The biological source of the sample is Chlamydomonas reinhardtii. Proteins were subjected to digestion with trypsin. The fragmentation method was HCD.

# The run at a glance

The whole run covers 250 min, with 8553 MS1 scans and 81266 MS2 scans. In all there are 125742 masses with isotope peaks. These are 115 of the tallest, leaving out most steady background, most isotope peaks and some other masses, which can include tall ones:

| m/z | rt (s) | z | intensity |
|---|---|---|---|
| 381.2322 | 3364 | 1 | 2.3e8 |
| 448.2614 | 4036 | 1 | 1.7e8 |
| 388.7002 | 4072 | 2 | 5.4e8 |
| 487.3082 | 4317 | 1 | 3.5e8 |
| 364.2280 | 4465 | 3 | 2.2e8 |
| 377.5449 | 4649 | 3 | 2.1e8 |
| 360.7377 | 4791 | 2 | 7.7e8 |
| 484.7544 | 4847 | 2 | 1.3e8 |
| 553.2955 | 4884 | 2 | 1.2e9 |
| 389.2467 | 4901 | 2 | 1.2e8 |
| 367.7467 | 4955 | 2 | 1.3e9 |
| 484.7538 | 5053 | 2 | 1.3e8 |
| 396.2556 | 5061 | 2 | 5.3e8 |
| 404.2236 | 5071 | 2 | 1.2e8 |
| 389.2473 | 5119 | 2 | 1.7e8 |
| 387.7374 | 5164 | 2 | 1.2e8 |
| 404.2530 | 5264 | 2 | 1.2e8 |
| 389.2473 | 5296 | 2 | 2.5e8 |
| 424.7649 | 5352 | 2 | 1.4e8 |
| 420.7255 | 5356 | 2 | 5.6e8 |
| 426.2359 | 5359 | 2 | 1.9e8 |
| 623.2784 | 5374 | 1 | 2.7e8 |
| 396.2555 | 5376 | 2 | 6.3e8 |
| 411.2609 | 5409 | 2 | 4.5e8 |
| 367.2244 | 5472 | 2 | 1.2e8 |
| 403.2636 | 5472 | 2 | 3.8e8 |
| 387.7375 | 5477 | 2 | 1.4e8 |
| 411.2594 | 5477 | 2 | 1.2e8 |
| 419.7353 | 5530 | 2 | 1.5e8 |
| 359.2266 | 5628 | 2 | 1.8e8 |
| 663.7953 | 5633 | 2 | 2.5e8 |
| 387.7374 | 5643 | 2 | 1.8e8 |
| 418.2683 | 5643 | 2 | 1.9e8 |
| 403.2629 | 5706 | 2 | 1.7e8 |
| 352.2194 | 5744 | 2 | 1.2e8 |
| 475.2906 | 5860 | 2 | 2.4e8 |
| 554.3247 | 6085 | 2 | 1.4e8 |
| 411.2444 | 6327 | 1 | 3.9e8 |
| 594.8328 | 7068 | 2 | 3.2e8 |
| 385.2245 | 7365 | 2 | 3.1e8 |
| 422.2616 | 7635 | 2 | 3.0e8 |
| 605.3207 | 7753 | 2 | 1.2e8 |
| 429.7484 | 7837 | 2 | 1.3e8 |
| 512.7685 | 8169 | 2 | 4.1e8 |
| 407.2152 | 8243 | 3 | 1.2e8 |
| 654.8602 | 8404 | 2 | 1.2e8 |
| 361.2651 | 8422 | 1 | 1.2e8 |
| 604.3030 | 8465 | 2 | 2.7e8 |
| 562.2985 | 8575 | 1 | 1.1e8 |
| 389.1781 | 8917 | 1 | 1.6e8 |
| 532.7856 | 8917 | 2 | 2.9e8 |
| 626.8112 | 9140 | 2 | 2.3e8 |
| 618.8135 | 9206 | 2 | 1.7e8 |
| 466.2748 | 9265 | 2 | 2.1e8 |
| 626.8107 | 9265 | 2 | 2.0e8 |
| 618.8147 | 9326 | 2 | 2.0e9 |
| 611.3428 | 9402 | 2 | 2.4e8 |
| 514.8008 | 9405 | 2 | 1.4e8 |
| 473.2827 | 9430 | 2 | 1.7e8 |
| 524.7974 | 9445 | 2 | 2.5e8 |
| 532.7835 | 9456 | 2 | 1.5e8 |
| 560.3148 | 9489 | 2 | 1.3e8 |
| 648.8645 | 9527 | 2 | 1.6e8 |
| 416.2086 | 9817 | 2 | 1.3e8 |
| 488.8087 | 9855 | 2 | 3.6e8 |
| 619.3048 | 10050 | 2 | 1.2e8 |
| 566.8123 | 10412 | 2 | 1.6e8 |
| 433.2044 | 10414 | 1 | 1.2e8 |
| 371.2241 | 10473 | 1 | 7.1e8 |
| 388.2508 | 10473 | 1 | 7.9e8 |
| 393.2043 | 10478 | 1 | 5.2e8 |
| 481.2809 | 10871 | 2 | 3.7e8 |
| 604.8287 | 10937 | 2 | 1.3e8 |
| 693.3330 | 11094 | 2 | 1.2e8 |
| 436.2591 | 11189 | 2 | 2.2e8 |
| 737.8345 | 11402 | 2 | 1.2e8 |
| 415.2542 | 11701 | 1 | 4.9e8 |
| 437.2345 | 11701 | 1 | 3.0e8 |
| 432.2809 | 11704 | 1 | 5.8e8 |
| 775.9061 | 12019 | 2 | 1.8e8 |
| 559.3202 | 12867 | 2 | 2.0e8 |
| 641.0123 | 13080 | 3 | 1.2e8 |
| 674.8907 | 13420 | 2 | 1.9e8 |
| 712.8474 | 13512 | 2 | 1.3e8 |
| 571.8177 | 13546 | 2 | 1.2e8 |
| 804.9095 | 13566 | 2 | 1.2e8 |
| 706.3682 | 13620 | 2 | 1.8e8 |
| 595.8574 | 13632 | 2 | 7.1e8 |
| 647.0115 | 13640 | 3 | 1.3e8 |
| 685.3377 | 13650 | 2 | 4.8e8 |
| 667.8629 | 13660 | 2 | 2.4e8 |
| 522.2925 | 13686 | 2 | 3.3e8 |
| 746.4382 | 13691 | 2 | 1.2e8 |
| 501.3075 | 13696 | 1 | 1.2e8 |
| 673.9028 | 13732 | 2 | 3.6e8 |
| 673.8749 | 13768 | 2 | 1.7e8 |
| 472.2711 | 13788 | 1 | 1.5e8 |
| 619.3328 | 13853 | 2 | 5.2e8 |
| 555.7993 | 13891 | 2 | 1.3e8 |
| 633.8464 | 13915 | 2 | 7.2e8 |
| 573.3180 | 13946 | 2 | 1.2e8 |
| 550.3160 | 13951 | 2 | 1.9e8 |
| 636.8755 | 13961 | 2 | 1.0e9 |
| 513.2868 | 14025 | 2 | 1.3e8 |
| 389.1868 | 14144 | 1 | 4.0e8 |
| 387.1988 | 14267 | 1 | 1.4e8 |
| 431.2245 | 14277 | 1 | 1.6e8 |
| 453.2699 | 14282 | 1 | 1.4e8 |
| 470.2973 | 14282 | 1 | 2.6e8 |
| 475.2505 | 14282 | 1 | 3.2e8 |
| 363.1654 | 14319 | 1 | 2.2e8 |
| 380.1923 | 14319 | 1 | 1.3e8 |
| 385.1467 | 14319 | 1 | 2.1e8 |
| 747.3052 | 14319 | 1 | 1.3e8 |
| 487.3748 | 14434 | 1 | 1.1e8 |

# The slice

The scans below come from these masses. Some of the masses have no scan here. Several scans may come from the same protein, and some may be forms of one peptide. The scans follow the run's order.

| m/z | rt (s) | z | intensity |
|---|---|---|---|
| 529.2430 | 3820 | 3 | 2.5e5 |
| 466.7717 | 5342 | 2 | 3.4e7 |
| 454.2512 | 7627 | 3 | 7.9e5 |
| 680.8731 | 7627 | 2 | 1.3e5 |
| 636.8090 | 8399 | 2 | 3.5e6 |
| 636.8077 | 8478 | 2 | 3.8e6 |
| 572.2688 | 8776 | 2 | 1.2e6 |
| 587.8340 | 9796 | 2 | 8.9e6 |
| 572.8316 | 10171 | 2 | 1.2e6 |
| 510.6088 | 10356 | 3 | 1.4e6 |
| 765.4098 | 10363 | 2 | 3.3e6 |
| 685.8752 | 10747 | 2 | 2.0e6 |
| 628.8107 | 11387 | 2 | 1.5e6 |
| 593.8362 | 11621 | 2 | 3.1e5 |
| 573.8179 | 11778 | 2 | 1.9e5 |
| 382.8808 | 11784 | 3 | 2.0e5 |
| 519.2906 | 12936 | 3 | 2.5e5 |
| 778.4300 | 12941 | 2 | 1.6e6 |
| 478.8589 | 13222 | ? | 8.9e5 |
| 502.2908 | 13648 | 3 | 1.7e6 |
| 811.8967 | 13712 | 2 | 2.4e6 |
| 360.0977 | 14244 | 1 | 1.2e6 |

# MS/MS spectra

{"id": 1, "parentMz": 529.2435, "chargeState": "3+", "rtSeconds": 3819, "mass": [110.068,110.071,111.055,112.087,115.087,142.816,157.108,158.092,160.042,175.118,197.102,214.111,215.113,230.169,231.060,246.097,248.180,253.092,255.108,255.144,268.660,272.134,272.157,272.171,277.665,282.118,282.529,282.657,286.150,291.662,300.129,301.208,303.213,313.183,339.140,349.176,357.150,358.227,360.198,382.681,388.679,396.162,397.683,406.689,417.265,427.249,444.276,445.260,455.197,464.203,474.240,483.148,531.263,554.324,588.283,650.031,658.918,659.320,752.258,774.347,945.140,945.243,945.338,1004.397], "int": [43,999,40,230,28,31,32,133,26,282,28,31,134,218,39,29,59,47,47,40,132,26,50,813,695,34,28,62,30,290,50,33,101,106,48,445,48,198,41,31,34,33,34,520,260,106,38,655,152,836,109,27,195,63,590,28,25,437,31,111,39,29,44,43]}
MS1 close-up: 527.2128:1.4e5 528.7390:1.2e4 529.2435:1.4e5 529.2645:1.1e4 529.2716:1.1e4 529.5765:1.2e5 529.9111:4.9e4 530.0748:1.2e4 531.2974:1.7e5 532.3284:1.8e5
Proposed sequence: (tmt)-AGSHDDDAGGGGGAGR [99%]
What each peak is: y1 = 175.118, y4 = 360.198, y6 = 474.240, y7 = 531.263, y8 = 588.283, y9 = 659.320, y10 = 774.347, y12 = 1004.397, b1 = 301.208, b2 = 358.227, b3 = 445.260, b4++ = 291.662, b5++ = 349.176, b6++ = 406.689, b7++ = 464.203, y1-H2O = 157.108, y1-NH3 = 158.092, y2-NH3 = 215.113, y3-NH3 = 286.150, b3-H2O = 427.249, b4-H2O++ = 282.657, b6-H2O++ = 397.683, b7-H2O++ = 455.197, a3 = 417.265, int. DD = 231.060, int. HD = 253.092, int. GSH = 282.118, int. HDDD = 483.148, H immonium = 110.071, R-NH3 immonium = 112.087, whole tag = 230.169

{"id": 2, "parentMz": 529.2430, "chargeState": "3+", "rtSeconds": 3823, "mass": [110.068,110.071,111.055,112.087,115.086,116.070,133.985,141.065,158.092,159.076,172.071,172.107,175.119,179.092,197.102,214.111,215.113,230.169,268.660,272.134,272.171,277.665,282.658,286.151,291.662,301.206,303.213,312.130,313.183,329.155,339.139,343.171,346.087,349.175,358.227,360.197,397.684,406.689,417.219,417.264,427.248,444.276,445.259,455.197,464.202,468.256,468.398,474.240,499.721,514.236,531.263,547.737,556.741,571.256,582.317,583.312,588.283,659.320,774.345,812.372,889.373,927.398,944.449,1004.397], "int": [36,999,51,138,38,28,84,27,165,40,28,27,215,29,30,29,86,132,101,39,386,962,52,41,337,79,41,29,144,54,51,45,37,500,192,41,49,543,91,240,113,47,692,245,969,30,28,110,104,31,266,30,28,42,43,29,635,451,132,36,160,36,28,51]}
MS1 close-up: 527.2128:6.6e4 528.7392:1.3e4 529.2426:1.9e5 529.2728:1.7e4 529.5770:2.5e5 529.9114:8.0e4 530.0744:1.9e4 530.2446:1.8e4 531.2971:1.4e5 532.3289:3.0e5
Same precursor as scan 1 and at about the same time. Recurring here: that scan's y1, y4, y6, y7, y8, y9, y10 and y12.
Proposed sequence: (tmt)-AGSHDDDAGGGGGAGR [99%]
What each peak is: y1 = 175.119, y4 = 360.197, y5 = 417.219, y6 = 474.240, y7 = 531.263, y8 = 588.283, y9 = 659.320, y10 = 774.345, y11 = 889.373, y12 = 1004.397, b1 = 301.206, b2 = 358.227, b3 = 445.259, b4 = 582.317, b4++ = 291.662, b5++ = 349.175, b6 = 812.372, b6++ = 406.689, b7 = 927.398, b7++ = 464.202, b8++ = 499.721, b10++ = 556.741, y1-NH3 = 158.092, y2-NH3 = 215.113, y3-NH3 = 286.151, y4-NH3 = 343.171, y7-NH3 = 514.236, y8-NH3 = 571.256, b3-H2O = 427.248, b4-H2O++ = 282.658, b6-H2O++ = 397.684, b7-H2O++ = 455.197, b10-H2O++ = 547.737, a3 = 417.264, int. GGG = 172.071, int. DDD = 346.087, H immonium = 110.071, R-NH3 immonium = 112.087, whole tag = 230.169

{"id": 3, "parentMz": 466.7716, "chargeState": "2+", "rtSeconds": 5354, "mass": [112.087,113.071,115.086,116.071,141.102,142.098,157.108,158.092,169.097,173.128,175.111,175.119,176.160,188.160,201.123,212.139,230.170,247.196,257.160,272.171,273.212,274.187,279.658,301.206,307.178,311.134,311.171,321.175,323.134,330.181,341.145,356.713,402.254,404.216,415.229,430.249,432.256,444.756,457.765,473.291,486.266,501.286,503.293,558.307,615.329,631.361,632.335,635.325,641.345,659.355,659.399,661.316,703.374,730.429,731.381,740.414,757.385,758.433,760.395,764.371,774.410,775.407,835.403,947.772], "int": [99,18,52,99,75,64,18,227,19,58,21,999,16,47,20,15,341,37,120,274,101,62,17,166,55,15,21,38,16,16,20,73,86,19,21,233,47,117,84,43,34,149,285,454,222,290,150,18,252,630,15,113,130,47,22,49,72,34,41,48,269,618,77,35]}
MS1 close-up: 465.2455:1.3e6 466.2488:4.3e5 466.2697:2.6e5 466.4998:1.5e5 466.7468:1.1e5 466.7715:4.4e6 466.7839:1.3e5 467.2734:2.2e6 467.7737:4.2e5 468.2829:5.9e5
Proposed sequence: (tmt)-AEAGTVR [99%]
What each peak is: y1 = 175.119, y2 = 274.187, y4 = 432.256, y5 = 503.293, y6 = 632.335, b1 = 301.206, b2 = 430.249, b3 = 501.286, b4 = 558.307, b5 = 659.355, y1-H2O = 157.108, y1-NH3 = 158.092, y2-NH3 = 257.160, y4-NH3 = 415.229, y5-NH3 = 486.266, b5-H2O = 641.345, b6-H2O = 740.414, a1 = 273.212, a2 = 402.254, a3 = 473.291, a5 = 631.361, p-H2O++ = 457.765, int. TV-CO = 173.128, int. TV = 201.123, R-NH3 immonium = 112.087, whole tag = 230.170

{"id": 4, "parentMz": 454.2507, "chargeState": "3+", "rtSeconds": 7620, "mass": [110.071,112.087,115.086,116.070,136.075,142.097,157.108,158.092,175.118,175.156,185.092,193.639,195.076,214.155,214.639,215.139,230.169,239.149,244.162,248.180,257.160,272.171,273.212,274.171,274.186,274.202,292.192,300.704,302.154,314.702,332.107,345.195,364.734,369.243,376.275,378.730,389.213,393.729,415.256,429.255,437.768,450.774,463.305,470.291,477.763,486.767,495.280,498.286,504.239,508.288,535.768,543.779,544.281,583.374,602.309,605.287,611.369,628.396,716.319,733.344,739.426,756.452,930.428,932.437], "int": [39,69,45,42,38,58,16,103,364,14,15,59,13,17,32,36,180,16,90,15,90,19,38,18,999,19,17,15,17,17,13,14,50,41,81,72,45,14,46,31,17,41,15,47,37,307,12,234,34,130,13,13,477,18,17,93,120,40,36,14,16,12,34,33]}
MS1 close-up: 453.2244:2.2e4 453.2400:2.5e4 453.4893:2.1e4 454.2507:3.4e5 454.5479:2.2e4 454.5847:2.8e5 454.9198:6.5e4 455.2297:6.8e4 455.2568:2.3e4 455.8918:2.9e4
Proposed sequence: (tmt)-RELQTDDVR [99%]
What each peak is: y1 = 175.118, y2 = 274.186, y3 = 389.213, y4 = 504.239, y5 = 605.287, y6 = 733.344, b1++ = 193.639, b3 = 628.396, b3++ = 314.702, b4 = 756.452, b4++ = 378.730, b5++ = 429.255, b6++ = 486.767, b7++ = 544.281, y1-H2O = 157.108, y1-NH3 = 158.092, y2-NH3 = 257.160, y6-NH3 = 716.319, b2-NH3 = 498.286, b3-NH3 = 611.369, b4-NH3 = 739.426, b6-H2O++ = 477.763, b7-NH3++ = 535.768, int. TDD = 332.107, R-NH3 immonium = 112.087, whole tag = 230.169

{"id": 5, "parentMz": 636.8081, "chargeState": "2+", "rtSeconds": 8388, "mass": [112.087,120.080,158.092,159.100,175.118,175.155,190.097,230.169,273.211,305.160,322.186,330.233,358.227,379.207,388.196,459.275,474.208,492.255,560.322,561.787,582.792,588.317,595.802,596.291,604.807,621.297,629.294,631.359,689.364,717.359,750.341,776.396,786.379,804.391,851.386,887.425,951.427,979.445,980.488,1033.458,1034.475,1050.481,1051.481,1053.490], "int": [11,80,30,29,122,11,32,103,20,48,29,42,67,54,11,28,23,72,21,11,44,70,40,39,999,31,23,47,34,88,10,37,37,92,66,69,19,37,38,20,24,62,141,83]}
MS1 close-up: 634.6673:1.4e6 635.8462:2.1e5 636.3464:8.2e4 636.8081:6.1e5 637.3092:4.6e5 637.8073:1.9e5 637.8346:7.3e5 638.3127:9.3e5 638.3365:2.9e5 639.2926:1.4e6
Proposed sequence: (tmt)-QTEESM(ox)FR [99%]
What each peak is: y1 = 175.118, y2 = 322.186, b1 = 358.227, b2 = 459.275, b3 = 588.317, b4 = 717.359, b5 = 804.391, b6 = 951.427, y1-NH3 = 158.092, y2-NH3 = 305.160, y4-CH4SO = 492.255, y5-CH4SO = 621.297, y6-CH4SO = 750.341, y7-CH4SO = 851.386, b5-H2O = 786.379, b6-CH4SO = 887.425, a1 = 330.233, a3 = 560.322, a4 = 689.364, a5 = 776.396, p-CH4SO++ = 604.807, R-NH3 immonium = 112.087, F immonium = 120.080, whole tag = 230.169

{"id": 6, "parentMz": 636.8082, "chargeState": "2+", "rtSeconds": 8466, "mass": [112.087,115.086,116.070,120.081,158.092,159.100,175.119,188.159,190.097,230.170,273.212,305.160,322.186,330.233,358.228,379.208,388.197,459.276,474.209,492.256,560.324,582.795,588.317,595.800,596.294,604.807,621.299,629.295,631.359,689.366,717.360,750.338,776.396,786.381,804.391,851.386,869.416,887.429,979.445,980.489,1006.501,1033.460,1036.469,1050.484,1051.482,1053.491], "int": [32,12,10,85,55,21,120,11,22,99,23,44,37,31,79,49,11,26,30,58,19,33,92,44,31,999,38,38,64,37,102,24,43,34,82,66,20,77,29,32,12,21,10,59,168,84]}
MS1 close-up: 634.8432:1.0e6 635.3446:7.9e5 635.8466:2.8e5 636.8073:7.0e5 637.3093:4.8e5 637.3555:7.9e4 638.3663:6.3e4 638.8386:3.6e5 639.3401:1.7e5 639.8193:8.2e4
The same precursor as scan 5. Recurring here: that scan's b1, b2, b3, b4, b5, y1 and y2.
Proposed sequence: (tmt)-QTEESM(ox)FR [99%]
What each peak is: y1 = 175.119, y2 = 322.186, b1 = 358.228, b2 = 459.276, b3 = 588.317, b4 = 717.360, b5 = 804.391, y1-NH3 = 158.092, y2-NH3 = 305.160, y4-CH4SO = 492.256, y5-CH4SO = 621.299, y6-CH4SO = 750.338, y7-CH4SO = 851.386, b5-H2O = 786.381, b6-CH4SO = 887.429, a1 = 330.233, a3 = 560.324, a4 = 689.366, a5 = 776.396, p-CH4SO++ = 604.807, R-NH3 immonium = 112.087, F immonium = 120.081, whole tag = 230.170

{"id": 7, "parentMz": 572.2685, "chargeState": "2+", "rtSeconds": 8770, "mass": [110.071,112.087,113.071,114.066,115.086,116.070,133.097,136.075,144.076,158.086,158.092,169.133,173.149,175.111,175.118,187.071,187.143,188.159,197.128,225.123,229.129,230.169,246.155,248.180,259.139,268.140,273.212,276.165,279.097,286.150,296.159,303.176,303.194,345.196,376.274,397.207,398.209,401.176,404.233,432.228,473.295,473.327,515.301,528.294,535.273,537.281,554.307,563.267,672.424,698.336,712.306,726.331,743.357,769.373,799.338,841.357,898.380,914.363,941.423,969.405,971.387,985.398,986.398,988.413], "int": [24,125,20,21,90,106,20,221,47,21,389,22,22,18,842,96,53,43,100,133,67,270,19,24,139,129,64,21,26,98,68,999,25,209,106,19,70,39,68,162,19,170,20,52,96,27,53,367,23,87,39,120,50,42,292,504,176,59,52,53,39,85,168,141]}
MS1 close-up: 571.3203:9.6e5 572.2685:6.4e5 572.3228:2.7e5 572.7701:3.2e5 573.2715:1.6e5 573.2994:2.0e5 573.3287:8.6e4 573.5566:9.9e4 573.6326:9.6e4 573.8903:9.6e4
Proposed sequence: (tmt)-DSMYDGAR [99%]
What each peak is: y1 = 175.118, y2 = 246.155, y3 = 303.176, y6 = 712.306, y7 = 799.338, b1 = 345.196, b2 = 432.228, b3 = 563.267, b4 = 726.331, b5 = 841.357, b6 = 898.380, y1-NH3 = 158.092, y2-NH3 = 229.129, y3-NH3 = 286.150, y4-NH3 = 401.176, a2 = 404.233, a3 = 535.273, a4 = 698.336, int. YD = 279.097, R-NH3 immonium = 112.087, Y immonium = 136.075, whole tag = 230.169

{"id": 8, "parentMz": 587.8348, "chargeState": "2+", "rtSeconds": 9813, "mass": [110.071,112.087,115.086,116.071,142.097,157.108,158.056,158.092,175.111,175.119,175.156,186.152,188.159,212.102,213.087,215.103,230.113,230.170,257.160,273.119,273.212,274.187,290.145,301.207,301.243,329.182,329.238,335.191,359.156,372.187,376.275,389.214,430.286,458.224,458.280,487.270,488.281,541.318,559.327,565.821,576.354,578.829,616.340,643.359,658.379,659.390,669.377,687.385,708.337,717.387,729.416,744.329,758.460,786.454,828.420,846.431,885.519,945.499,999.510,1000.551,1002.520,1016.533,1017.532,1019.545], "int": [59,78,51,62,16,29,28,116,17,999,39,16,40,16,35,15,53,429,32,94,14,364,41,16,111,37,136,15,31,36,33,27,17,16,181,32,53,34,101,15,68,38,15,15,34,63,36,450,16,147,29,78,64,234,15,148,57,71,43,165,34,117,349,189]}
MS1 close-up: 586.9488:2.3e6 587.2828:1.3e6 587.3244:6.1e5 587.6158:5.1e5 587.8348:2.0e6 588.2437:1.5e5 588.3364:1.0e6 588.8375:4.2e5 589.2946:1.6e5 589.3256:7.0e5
Proposed sequence: (tmt)-VETQVVDR [99%]
What each peak is: y1 = 175.119, y2 = 290.145, y3 = 389.214, y4 = 488.281, y5 = 616.340, y6 = 717.387, y7 = 846.431, b1 = 329.238, b2 = 458.280, b3 = 559.327, b4 = 687.385, b5 = 786.454, b6 = 885.519, b7 = 1000.551, y1-H2O = 157.108, y1-NH3 = 158.092, y2-NH3 = 273.119, y3-NH3 = 372.187, y7-H2O = 828.420, b3-H2O = 541.318, b4-H2O = 669.377, a1 = 301.243, a2 = 430.286, a4 = 659.390, a5 = 758.460, p-H2O++ = 578.829, int. TQ-H2O = 212.102, int. VD = 215.103, int. TQ = 230.113, int. TQV = 329.182, int. ETQ = 359.156, int. ETQV = 458.224, R-NH3 immonium = 112.087, whole tag = 230.170

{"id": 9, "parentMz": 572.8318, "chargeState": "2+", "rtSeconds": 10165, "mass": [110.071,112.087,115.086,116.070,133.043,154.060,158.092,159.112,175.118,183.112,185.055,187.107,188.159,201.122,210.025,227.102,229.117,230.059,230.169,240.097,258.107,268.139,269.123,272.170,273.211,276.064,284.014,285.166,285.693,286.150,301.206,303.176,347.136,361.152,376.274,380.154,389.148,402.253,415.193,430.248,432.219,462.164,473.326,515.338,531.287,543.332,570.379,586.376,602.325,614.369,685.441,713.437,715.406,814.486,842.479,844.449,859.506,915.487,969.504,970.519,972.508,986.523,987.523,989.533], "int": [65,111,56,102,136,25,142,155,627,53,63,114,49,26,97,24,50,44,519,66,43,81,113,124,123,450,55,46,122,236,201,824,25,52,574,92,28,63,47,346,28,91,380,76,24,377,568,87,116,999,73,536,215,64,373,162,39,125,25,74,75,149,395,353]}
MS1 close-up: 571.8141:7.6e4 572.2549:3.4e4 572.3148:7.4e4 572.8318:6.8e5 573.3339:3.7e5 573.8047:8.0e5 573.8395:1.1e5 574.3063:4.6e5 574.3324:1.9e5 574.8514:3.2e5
Proposed sequence: (tmt)-AELAVEQR [98%]
What each peak is: y1 = 175.118, y2 = 303.176, y3 = 432.219, y4 = 531.287, y5 = 602.325, y6 = 715.406, y7 = 844.449, b1 = 301.206, b2 = 430.248, b3 = 543.332, b4 = 614.369, b5 = 713.437, b6 = 842.479, y1-NH3 = 158.092, y2-H2O = 285.166, y2-NH3 = 286.150, y3-NH3 = 415.193, a1 = 273.211, a2 = 402.253, a3 = 515.338, a4 = 586.376, a5 = 685.441, a6 = 814.486, int. VE-CO = 201.122, int. VE = 229.117, int. EQ-H2O = 240.097, int. EQ = 258.107, R-NH3 immonium = 112.087, whole tag = 230.169

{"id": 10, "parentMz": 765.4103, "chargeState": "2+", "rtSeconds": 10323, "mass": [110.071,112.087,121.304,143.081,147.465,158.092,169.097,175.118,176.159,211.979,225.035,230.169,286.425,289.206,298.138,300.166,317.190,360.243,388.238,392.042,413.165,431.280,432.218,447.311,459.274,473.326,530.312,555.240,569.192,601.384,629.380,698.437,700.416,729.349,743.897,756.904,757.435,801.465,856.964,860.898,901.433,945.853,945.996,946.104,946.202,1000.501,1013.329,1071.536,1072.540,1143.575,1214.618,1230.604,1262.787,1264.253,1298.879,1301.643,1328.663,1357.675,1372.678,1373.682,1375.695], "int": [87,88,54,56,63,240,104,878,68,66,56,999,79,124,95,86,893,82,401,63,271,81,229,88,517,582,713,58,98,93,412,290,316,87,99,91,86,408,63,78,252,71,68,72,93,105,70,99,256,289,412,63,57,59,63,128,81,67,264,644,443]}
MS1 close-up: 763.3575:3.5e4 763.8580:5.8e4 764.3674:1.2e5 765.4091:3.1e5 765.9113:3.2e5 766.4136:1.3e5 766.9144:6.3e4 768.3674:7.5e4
Proposed sequence: (tmt)-SAAAVATPAEDAAR [99%]
What each peak is: y1 = 175.118, y3 = 317.190, y4 = 432.218, y7 = 729.349, y9 = 901.433, y10 = 1000.501, y11 = 1071.536, b2 = 388.238, b3 = 459.274, b4 = 530.312, b5 = 629.380, b6 = 700.416, b7 = 801.465, y1-NH3 = 158.092, y3-NH3 = 300.166, a1 = 289.206, a2 = 360.243, a3 = 431.280, a5 = 601.384, int. AA = 143.081, int. PA = 169.097, int. PAE = 298.138, int. PAED = 413.165, int. PAEDAA = 555.240, R-NH3 immonium = 112.087, whole tag = 230.169

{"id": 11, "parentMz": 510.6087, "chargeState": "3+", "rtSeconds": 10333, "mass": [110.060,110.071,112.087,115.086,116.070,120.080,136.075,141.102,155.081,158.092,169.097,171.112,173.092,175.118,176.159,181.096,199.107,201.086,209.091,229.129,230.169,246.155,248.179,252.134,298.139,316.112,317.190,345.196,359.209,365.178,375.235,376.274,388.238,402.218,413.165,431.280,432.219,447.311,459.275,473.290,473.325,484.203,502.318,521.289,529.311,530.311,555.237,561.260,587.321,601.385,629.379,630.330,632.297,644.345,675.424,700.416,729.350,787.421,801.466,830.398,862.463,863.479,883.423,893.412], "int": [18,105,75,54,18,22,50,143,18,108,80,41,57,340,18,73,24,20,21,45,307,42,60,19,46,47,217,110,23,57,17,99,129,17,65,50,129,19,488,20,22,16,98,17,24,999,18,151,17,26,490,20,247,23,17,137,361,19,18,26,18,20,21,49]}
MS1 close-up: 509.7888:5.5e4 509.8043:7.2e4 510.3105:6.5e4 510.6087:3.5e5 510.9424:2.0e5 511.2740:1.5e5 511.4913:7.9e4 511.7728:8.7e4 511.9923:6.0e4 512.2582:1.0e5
Same neutral mass as scan 10, at another charge and at about the same time. Shared peaks include that scan's b4, b5, b6, b7, y1, y3, y4 and y7.
Proposed sequence: (tmt)-SAAAVATPAEDAAR [99%]
What each peak is: y1 = 175.118, y2 = 246.155, y3 = 317.190, y4 = 432.219, y5 = 561.260, y6 = 632.297, y7 = 729.350, y7++ = 365.178, y8 = 830.398, b2 = 388.238, b3 = 459.275, b4 = 530.311, b5 = 629.379, b6 = 700.416, b7 = 801.466, y1-NH3 = 158.092, y2-NH3 = 229.129, y9-H2O = 883.423, a3 = 431.280, a4 = 502.318, a5 = 601.385, int. PA-CO = 141.102, int. AT-H2O = 155.081, int. PA = 169.097, int. AV = 171.112, int. AT = 173.092, int. TP-H2O = 181.096, int. TP = 199.107, int. AE = 201.086, int. PAE = 298.139, int. AED = 316.112, int. PAED = 413.165, int. PAEDA = 484.203, int. PAEDAA = 555.237, R-NH3 immonium = 112.087, whole tag = 230.169

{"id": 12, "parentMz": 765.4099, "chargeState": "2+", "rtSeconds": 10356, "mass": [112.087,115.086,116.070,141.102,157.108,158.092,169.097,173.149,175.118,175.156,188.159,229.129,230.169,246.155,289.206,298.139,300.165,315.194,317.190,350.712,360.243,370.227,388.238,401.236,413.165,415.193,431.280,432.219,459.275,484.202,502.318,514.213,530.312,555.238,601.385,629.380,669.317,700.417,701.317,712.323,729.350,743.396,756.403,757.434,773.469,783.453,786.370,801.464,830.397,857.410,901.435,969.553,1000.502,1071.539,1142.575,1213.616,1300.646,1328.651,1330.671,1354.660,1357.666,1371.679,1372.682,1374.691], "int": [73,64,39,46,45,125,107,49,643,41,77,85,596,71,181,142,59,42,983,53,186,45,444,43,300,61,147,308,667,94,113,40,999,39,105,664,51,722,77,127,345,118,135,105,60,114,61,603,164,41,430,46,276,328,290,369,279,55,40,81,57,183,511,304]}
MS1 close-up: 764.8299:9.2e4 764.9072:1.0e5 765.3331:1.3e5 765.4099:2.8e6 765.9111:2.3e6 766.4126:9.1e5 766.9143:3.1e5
The same precursor as scan 10. Shared peaks include that scan's b7, y1, y3, y4, y7, y9, y10 and y11.
Proposed sequence: (tmt)-SAAAVATPAEDAAR [99%]
What each peak is: y1 = 175.118, y2 = 246.155, y3 = 317.190, y4 = 432.219, y7 = 729.350, y8 = 830.397, y9 = 901.435, y10 = 1000.502, y11 = 1071.539, y12 = 1142.575, b2 = 388.238, b3 = 459.275, b4 = 530.312, b5 = 629.380, b6 = 700.417, b7 = 801.464, b9 = 969.553, b11 = 1213.616, y1-H2O = 157.108, y1-NH3 = 158.092, y2-NH3 = 229.129, y3-NH3 = 300.165, y4-NH3 = 415.193, y7-NH3 = 712.323, b2-H2O = 370.227, b7-H2O = 783.453, a1 = 289.206, a2 = 360.243, a3 = 431.280, a4 = 502.318, a5 = 601.385, a7 = 773.469, p-H2O++ = 756.403, int. PA-CO = 141.102, int. PA = 169.097, int. PAE = 298.139, int. PAED = 413.165, int. PAEDA = 484.202, int. PAEDAA = 555.238, R-NH3 immonium = 112.087, whole tag = 230.169

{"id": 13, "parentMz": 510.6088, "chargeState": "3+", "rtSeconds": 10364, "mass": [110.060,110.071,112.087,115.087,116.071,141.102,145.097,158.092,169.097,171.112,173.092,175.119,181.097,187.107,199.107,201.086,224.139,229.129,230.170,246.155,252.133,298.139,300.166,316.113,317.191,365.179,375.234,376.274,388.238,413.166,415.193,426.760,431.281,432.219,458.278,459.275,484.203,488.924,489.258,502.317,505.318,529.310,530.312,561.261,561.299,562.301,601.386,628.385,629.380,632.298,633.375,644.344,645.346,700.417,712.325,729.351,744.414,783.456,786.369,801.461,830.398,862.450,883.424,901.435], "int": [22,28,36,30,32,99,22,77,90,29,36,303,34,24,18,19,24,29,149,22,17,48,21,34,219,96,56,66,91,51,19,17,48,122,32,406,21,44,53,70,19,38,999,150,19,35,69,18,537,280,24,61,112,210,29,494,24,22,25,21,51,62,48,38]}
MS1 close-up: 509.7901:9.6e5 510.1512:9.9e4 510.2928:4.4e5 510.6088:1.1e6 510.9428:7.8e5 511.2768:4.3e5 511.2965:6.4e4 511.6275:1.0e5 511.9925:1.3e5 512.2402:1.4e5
Same precursor as scan 11. Recurring here: that scan's y2, y3, y4, y5, y6, y7, y7++ and y8.
Proposed sequence: (tmt)-SAAAVATPAEDAAR [99%]
What each peak is: y1 = 175.119, y2 = 246.155, y3 = 317.191, y4 = 432.219, y5 = 561.261, y6 = 632.298, y7 = 729.351, y7++ = 365.179, y8 = 830.398, y9 = 901.435, b2 = 388.238, b3 = 459.275, b4 = 530.312, b5 = 629.380, b6 = 700.417, b7 = 801.461, y1-NH3 = 158.092, y2-NH3 = 229.129, y3-NH3 = 300.166, y4-NH3 = 415.193, y7-NH3 = 712.325, y9-H2O = 883.424, b7-H2O = 783.456, a3 = 431.281, a4 = 502.317, a5 = 601.386, int. PA-CO = 141.102, int. AT-CO = 145.097, int. PA = 169.097, int. AV = 171.112, int. AT = 173.092, int. TP-H2O = 181.097, int. TP = 199.107, int. AE = 201.086, int. PAE = 298.139, int. AED = 316.113, int. PAED = 413.166, int. PAEDA = 484.203, R-NH3 immonium = 112.087, whole tag = 230.170

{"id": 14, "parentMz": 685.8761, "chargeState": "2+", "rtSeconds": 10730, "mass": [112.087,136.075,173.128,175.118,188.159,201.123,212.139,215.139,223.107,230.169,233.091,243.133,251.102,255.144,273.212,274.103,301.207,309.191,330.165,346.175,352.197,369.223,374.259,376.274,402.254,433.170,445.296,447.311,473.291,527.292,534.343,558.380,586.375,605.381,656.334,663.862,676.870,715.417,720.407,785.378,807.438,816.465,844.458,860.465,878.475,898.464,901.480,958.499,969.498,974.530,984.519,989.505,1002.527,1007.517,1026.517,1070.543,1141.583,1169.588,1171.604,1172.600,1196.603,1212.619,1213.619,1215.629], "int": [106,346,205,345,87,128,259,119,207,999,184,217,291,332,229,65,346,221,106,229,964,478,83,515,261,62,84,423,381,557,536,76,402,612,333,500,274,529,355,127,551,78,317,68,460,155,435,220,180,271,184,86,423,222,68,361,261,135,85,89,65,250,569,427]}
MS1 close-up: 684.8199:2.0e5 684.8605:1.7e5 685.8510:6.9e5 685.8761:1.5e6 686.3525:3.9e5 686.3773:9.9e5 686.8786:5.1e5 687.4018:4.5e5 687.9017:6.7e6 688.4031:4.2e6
Proposed sequence: (tmt)-ATALEEGTPPR [99%]
What each peak is: y1 = 175.118, y3 = 369.223, y5 = 527.292, y6 = 656.334, y7 = 785.378, y8 = 898.464, y9 = 969.498, y10 = 1070.543, b1 = 301.207, b2 = 402.254, b3 = 473.291, b4 = 586.375, b5 = 715.417, b6 = 844.458, b7 = 901.480, b8 = 1002.527, y2-NH3 = 255.144, y3-NH3 = 352.197, b8-H2O = 984.519, a1 = 273.212, a2 = 374.259, a3 = 445.296, a4 = 558.380, a6 = 816.465, a8 = 974.530, p-H2O++ = 676.870, int. LE-CO = 215.139, int. LE = 243.133, R-NH3 immonium = 112.087, whole tag = 230.169

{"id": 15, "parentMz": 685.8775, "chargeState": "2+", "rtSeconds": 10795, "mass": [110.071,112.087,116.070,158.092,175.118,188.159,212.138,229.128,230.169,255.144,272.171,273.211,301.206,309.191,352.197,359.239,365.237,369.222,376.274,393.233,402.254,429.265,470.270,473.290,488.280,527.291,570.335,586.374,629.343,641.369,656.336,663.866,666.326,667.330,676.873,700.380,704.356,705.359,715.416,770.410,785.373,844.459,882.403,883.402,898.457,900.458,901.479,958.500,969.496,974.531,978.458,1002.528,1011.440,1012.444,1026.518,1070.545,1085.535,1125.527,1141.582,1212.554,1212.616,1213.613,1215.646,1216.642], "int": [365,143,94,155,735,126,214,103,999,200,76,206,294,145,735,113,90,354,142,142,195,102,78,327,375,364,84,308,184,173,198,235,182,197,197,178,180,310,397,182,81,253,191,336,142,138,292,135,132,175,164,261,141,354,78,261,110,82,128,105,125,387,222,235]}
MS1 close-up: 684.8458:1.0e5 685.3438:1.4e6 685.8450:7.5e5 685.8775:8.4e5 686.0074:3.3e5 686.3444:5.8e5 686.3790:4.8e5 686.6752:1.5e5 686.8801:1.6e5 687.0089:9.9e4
The same precursor as scan 14. The peaks in common include scan 14's y1, y3, y5, y6, y7, y8, y9 and y10.
Proposed sequence: (tmt)-ATALEEGTPPR [99%]
What each peak is: y1 = 175.118, y2 = 272.171, y3 = 369.222, y4 = 470.270, y5 = 527.291, y6 = 656.336, y7 = 785.373, y8 = 898.457, y9 = 969.496, y10 = 1070.545, b1 = 301.206, b2 = 402.254, b3 = 473.290, b4 = 586.374, b5 = 715.416, b6 = 844.459, b7 = 901.479, b8 = 1002.528, y1-NH3 = 158.092, y2-NH3 = 255.144, y3-NH3 = 352.197, a1 = 273.211, a8 = 974.531, p-H2O++ = 676.873, R-NH3 immonium = 112.087, whole tag = 230.169
Looks chimeric with: (tmt)-YTGDTDEIAR [z=2] - y3 = 359.239, y4 = 488.280, b4 = 666.326, y6 = 704.356, b6 = 882.403, b7 = 1011.440

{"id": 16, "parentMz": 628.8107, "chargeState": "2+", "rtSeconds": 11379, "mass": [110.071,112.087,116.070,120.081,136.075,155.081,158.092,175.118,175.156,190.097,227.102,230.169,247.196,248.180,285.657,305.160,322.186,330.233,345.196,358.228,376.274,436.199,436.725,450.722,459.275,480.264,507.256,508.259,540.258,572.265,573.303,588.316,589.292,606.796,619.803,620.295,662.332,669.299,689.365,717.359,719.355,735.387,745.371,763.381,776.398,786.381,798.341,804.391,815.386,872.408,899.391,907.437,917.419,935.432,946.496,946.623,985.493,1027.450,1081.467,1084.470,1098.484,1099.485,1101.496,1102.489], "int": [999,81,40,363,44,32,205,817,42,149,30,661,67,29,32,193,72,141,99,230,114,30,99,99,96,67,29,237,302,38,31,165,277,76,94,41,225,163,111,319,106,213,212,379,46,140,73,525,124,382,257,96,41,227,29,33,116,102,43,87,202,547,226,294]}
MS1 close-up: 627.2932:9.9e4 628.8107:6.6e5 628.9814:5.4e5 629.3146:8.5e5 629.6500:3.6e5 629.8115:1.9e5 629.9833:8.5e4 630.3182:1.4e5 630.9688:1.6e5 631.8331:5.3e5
Against scan 5, this peptide measures about 15.99 Da lighter. Shared peaks include scan 5's b1, b2, b3, b4, b5, y1 and y2. Shifted by that mass: scan 5's b6 to 935.432.
Proposed sequence: (tmt)-QTEESMFR [99%]
What each peak is: y1 = 175.118, y2 = 322.186, y4 = 540.258, y5 = 669.299, y6 = 798.341, y7 = 899.391, b1 = 358.228, b2 = 459.275, b3 = 588.316, b4 = 717.359, b5 = 804.391, b6 = 935.432, y1-NH3 = 158.092, y2-NH3 = 305.160, y3-NH3 = 436.199, b5-H2O = 786.381, b6-H2O = 917.419, a1 = 330.233, a4 = 689.365, a5 = 776.398, a6 = 907.437, p-H2O++ = 619.803, p-NH3++ = 620.295, R-NH3 immonium = 112.087, F immonium = 120.081, whole tag = 230.169

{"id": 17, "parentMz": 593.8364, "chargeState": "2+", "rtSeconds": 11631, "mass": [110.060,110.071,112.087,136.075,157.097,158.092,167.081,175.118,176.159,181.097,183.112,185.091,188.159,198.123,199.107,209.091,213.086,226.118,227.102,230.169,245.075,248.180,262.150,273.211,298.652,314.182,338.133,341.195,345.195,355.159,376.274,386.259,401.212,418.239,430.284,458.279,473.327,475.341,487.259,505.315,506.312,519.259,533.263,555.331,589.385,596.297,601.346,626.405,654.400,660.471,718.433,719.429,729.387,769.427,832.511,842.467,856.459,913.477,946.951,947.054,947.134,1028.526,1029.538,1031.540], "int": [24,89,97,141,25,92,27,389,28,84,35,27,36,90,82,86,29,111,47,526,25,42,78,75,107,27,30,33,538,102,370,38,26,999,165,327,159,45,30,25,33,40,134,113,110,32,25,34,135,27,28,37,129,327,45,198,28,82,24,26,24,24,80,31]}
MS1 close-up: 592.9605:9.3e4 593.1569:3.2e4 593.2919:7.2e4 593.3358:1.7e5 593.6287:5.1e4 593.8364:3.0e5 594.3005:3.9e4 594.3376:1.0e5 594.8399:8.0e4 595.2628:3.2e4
Proposed sequence: (tmt)-DLPVDSGVR [99%]
What each peak is: y1 = 175.118, y4 = 418.239, y5 = 533.263, y7 = 729.387, y8 = 842.467, b1 = 345.195, b2 = 458.279, b3 = 555.331, b4 = 654.400, b5 = 769.427, b6 = 856.459, b7 = 913.477, y1-NH3 = 158.092, y3-NH3 = 314.182, y4-NH3 = 401.212, a2 = 430.284, a4 = 626.405, int. GV = 157.097, R-NH3 immonium = 112.087, whole tag = 230.169

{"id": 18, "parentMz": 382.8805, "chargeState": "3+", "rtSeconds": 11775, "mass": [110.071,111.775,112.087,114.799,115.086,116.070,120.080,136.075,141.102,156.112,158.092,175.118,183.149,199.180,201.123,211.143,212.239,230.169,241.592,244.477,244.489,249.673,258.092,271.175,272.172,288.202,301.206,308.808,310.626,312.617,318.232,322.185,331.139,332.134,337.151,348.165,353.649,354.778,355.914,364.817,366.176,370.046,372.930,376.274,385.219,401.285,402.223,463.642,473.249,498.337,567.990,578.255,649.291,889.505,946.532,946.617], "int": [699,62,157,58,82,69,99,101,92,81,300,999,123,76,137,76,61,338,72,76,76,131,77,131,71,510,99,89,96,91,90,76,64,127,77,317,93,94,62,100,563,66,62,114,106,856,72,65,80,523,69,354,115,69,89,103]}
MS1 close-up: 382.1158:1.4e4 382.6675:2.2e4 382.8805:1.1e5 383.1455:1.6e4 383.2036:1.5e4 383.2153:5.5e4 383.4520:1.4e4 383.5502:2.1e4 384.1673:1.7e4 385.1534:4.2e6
Proposed sequence: DLHPDAPLLR [99%]
What each peak is: y1 = 175.118, y2 = 288.202, y3 = 401.285, y4 = 498.337, y4++ = 249.673, b3 = 366.176, b5 = 578.255, b6 = 649.291, y1-NH3 = 158.092, y2-NH3 = 271.175, b3-H2O = 348.165, a2 = 201.123, int. PL-CO = 183.149, int. PL = 211.143, H immonium = 110.071, R-NH3 immonium = 112.087

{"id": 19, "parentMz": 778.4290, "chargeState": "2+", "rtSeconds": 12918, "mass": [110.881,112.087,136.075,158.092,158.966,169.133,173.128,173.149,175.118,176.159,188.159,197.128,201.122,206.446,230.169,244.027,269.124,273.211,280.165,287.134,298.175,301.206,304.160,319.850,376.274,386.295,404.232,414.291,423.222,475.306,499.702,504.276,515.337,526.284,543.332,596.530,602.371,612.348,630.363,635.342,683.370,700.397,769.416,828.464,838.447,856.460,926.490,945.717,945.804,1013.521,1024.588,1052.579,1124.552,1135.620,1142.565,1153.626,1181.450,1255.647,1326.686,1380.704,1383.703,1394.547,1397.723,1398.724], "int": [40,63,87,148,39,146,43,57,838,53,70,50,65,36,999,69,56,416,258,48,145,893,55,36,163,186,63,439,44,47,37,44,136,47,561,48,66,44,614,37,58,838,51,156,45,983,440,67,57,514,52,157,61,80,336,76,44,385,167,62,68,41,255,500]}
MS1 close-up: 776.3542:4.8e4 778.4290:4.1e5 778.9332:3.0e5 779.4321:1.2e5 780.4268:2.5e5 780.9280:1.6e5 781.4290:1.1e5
Proposed sequence: (tmt)-AIESPEPVTVER [99%]
What each peak is: y1 = 175.118, y2 = 304.160, y4 = 504.276, y6 = 700.397, y8 = 926.490, y9 = 1013.521, y10 = 1142.565, y11 = 1255.647, b1 = 301.206, b2 = 414.291, b3 = 543.332, b4 = 630.363, b6 = 856.460, b8 = 1052.579, b9 = 1153.626, y1-NH3 = 158.092, y2-NH3 = 287.134, y6-NH3 = 683.370, y10-H2O = 1124.552, b4-H2O = 612.348, b6-H2O = 838.447, b9-H2O = 1135.620, a1 = 273.211, a2 = 386.295, a3 = 515.337, a4 = 602.371, a6 = 828.464, a8 = 1024.588, p-H2O++ = 769.416, int. PV-CO = 169.133, int. VT-CO = 173.128, int. PV = 197.128, int. VT = 201.122, int. PVT-H2O = 280.165, int. PVT = 298.175, int. PEPV = 423.222, int. PVTVE = 526.284, R-NH3 immonium = 112.087, whole tag = 230.169

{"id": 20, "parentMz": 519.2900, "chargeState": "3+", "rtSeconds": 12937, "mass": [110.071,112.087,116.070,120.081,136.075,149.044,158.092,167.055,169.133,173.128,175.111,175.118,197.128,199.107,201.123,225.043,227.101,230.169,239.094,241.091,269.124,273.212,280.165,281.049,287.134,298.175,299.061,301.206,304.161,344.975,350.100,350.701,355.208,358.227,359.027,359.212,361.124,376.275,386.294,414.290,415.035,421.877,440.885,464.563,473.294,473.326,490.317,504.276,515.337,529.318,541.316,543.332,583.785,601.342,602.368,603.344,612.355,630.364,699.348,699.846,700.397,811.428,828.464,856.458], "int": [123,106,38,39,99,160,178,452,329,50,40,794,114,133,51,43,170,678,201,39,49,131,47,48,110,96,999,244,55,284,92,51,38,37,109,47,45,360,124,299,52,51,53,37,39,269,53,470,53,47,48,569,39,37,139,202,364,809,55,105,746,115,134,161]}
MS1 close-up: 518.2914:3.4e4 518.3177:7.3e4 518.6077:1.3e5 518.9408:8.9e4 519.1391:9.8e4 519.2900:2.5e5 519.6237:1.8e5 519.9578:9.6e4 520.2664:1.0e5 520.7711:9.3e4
The same neutral mass as scan 19, at another charge and at about the same time. Recurring here: that scan's b2, b3, b4, b6, y1, y2, y4 and y6.
Proposed sequence: (tmt)-AIESPEPVTVER [99%]
What each peak is: y1 = 175.118, y2 = 304.161, y4 = 504.276, y5 = 603.344, y6 = 700.397, y6++ = 350.701, b1 = 301.206, b2 = 414.290, b3 = 543.332, b4 = 630.364, b6 = 856.458, y1-NH3 = 158.092, y2-NH3 = 287.134, y7-H2O = 811.428, b4-H2O = 612.355, a1 = 273.212, a2 = 386.294, a3 = 515.337, a4 = 602.368, a6 = 828.464, int. PV-CO = 169.133, int. VT-CO = 173.128, int. PV = 197.128, int. PE-CO = 199.107, int. VT = 201.123, int. PE = 227.101, int. PVT-H2O = 280.165, int. PVT = 298.175, R-NH3 immonium = 112.087, whole tag = 230.169

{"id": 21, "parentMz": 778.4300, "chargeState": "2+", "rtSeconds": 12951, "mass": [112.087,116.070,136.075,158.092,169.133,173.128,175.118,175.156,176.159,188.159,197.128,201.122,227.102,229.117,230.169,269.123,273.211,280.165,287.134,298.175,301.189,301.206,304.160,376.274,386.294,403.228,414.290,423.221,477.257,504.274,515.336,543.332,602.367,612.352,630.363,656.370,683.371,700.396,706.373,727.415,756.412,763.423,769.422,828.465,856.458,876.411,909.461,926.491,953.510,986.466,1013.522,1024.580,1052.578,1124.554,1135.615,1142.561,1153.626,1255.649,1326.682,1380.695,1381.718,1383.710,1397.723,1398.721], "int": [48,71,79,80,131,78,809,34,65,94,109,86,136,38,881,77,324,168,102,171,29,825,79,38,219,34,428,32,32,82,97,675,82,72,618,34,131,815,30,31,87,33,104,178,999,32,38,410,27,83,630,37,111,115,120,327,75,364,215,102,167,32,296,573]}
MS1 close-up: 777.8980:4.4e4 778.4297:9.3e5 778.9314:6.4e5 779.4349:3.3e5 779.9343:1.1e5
Same precursor as scan 19. Recurring here: scan 19's y1, y2, y4, y6, y8, y9, y10 and y11.
Proposed sequence: (tmt)-AIESPEPVTVER [99%]
What each peak is: y1 = 175.118, y2 = 304.160, y3 = 403.228, y4 = 504.274, y6 = 700.396, y8 = 926.491, y9 = 1013.522, y10 = 1142.561, y11 = 1255.649, b1 = 301.206, b2 = 414.290, b3 = 543.332, b4 = 630.363, b5 = 727.415, b6 = 856.458, b7 = 953.510, b8 = 1052.578, b9 = 1153.626, y1-NH3 = 158.092, y2-NH3 = 287.134, y6-NH3 = 683.371, y8-NH3 = 909.461, y10-H2O = 1124.554, b4-H2O = 612.352, b9-H2O = 1135.615, a1 = 273.211, a2 = 386.294, a3 = 515.336, a4 = 602.367, a6 = 828.465, a8 = 1024.580, p-H2O++ = 769.422, int. PV-CO = 169.133, int. VT-CO = 173.128, int. PV = 197.128, int. VT = 201.122, int. PE = 227.102, int. VE = 229.117, int. PVT-H2O = 280.165, int. PVT = 298.175, int. PEPV = 423.221, R-NH3 immonium = 112.087, whole tag = 230.169

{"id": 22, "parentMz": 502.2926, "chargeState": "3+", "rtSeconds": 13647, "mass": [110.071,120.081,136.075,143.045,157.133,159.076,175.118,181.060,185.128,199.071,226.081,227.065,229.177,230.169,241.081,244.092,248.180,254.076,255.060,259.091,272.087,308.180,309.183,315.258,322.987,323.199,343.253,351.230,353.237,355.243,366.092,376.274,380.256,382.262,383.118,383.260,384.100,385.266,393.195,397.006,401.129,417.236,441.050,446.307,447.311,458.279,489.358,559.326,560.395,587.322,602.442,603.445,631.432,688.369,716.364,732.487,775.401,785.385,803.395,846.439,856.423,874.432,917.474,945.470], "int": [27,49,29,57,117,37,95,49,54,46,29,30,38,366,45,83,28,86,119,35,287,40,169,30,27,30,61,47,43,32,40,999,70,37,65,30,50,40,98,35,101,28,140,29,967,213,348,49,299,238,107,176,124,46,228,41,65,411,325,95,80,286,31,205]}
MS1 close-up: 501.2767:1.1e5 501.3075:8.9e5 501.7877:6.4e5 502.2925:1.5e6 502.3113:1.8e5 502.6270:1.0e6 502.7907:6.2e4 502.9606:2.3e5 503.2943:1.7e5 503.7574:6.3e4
Proposed sequence: (tmt)-LDEESAALAK(tmt) [99%]
What each peak is: y1 = 376.274, y2 = 447.311, y3 = 560.395, y4 = 631.432, b1 = 343.253, b2 = 458.279, b3 = 587.322, b4 = 716.364, b5 = 803.395, b6 = 874.432, b7 = 945.470, b5-H2O = 785.385, b6-H2O = 856.423, a1 = 315.258, a3 = 559.326, a4 = 688.369, a5 = 775.401, a6 = 846.439, a7 = 917.474, int. AL-CO = 157.133, int. SA = 159.076, int. AL = 185.128, int. EE-H2O = 241.081, int. EE = 259.091, whole tag = 230.169

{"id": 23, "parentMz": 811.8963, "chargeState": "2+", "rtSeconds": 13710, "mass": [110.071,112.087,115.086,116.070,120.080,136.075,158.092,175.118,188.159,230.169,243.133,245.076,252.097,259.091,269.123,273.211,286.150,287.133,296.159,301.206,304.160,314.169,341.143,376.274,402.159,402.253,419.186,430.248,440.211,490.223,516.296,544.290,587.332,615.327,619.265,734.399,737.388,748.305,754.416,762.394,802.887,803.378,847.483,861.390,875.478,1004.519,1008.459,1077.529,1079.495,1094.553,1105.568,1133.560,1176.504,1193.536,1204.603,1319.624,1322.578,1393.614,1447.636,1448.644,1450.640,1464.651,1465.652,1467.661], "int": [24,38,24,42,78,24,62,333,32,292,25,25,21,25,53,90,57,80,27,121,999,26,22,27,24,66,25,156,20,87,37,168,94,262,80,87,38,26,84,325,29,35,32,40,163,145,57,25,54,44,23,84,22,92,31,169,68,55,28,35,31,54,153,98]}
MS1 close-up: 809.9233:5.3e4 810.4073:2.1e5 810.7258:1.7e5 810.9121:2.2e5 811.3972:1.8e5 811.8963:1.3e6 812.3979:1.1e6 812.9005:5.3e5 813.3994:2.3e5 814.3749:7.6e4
Proposed sequence: (tmt)-AENAFLEEADER [99%]
What each peak is: y1 = 175.118, y2 = 304.160, y3 = 419.186, y4 = 490.223, y5 = 619.265, y6 = 748.305, y7 = 861.390, y8 = 1008.459, y9 = 1079.495, y10 = 1193.536, y11 = 1322.578, b1 = 301.206, b2 = 430.248, b3 = 544.290, b4 = 615.327, b5 = 762.394, b6 = 875.478, b7 = 1004.519, b8 = 1133.560, b9 = 1204.603, b10 = 1319.624, y1-NH3 = 158.092, y2-H2O = 286.150, y2-NH3 = 287.133, y3-NH3 = 402.159, y10-NH3 = 1176.504, a1 = 273.211, a2 = 402.253, a3 = 516.296, a4 = 587.332, a5 = 734.399, a6 = 847.483, a8 = 1105.568, p-H2O++ = 802.887, p-NH3++ = 803.378, int. LE = 243.133, int. DE = 245.076, int. EE = 259.091, R-NH3 immonium = 112.087, F immonium = 120.080, whole tag = 230.169

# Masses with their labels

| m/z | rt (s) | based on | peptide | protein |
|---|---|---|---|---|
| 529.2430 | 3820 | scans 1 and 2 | (tmt)-AGSHDDDAGGGGGAGR | Uncharacterized protein (A0A2K3D9U8) |
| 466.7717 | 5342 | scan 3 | (tmt)-AEAGTVR | VWFA domain-containing protein (A0A2K3D0Z1) |
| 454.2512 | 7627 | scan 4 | (tmt)-RELQTDDVR | Uncharacterized protein (A0A2K3D9U8) |
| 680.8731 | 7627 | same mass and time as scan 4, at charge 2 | (tmt)-RELQTDDVR | Uncharacterized protein (A0A2K3D9U8) |
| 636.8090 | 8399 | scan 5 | (tmt)-QTEESM(ox)FR | Dynein regulatory complex subunit 7 (A0A2K3CXC4) |
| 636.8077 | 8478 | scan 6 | (tmt)-QTEESM(ox)FR | Dynein regulatory complex subunit 7 (A0A2K3CXC4) |
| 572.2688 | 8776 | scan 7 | (tmt)-DSMYDGAR | Uncharacterized protein (A0A2K3D9U8) |
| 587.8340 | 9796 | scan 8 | (tmt)-VETQVVDR | Uncharacterized protein (A0A2K3D9U8) |
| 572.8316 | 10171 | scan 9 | (tmt)-AELAVEQR | Uncharacterized protein (A0A2K3D9U8) |
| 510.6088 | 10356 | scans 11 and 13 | (tmt)-SAAAVATPAEDAAR | Uncharacterized protein (A0A2K3D9U8) |
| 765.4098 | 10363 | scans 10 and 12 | (tmt)-SAAAVATPAEDAAR | Uncharacterized protein (A0A2K3D9U8) |
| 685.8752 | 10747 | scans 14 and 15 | (tmt)-ATALEEGTPPR | Uncharacterized protein (A0A2K3D9U8) |
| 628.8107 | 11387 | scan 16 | (tmt)-QTEESMFR | Dynein regulatory complex subunit 7 (A0A2K3CXC4) |
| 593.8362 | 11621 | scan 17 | (tmt)-DLPVDSGVR | VWFA domain-containing protein (A0A2K3D0Z1) |
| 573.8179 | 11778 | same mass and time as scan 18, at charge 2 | DLHPDAPLLR | Uncharacterized protein (A0A2K3D9U8) |
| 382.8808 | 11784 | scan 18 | DLHPDAPLLR | Uncharacterized protein (A0A2K3D9U8) |
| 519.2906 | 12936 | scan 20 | (tmt)-AIESPEPVTVER | VWFA domain-containing protein (A0A2K3D0Z1) |
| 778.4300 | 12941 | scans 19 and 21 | (tmt)-AIESPEPVTVER | VWFA domain-containing protein (A0A2K3D0Z1) |
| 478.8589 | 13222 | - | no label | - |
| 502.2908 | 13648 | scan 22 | (tmt)-LDEESAALAK(tmt) | Dynein regulatory complex subunit 7 (A0A2K3CXC4) |
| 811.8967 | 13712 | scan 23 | (tmt)-AENAFLEEADER | Uncharacterized protein (A0A2K3D9U8) |
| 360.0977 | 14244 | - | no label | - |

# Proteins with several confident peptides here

- Scans 1, 2, 4, 7, 8, 9, 10, 11, 12, 13, 14, 15, 18 and 23: 9 peptides of Uncharacterized protein (CHLRE_10g430700v5, A0A2K3D9U8). These scans cover residues 39-47, 156-163, 541-552, 1129-1136, 1140-1149, 1167-1177, 1983-1996, 2154-2169 and 2349-2356 of its 3085 residues.
- Scans 3, 17, 19, 20 and 21: 3 peptides of VWFA domain-containing protein (CHLRE_13g589350v5, A0A2K3D0Z1). These scans cover residues 209-227 and 343-351 of its 1136 residues.
- Scans 5, 6, 16 and 22: 2 peptides of Dynein regulatory complex subunit 7 (CHLRE_14g612700v5, A0A2K3CXC4). These scans cover residues 1520-1529 and 1552-1559 of its 1598 residues.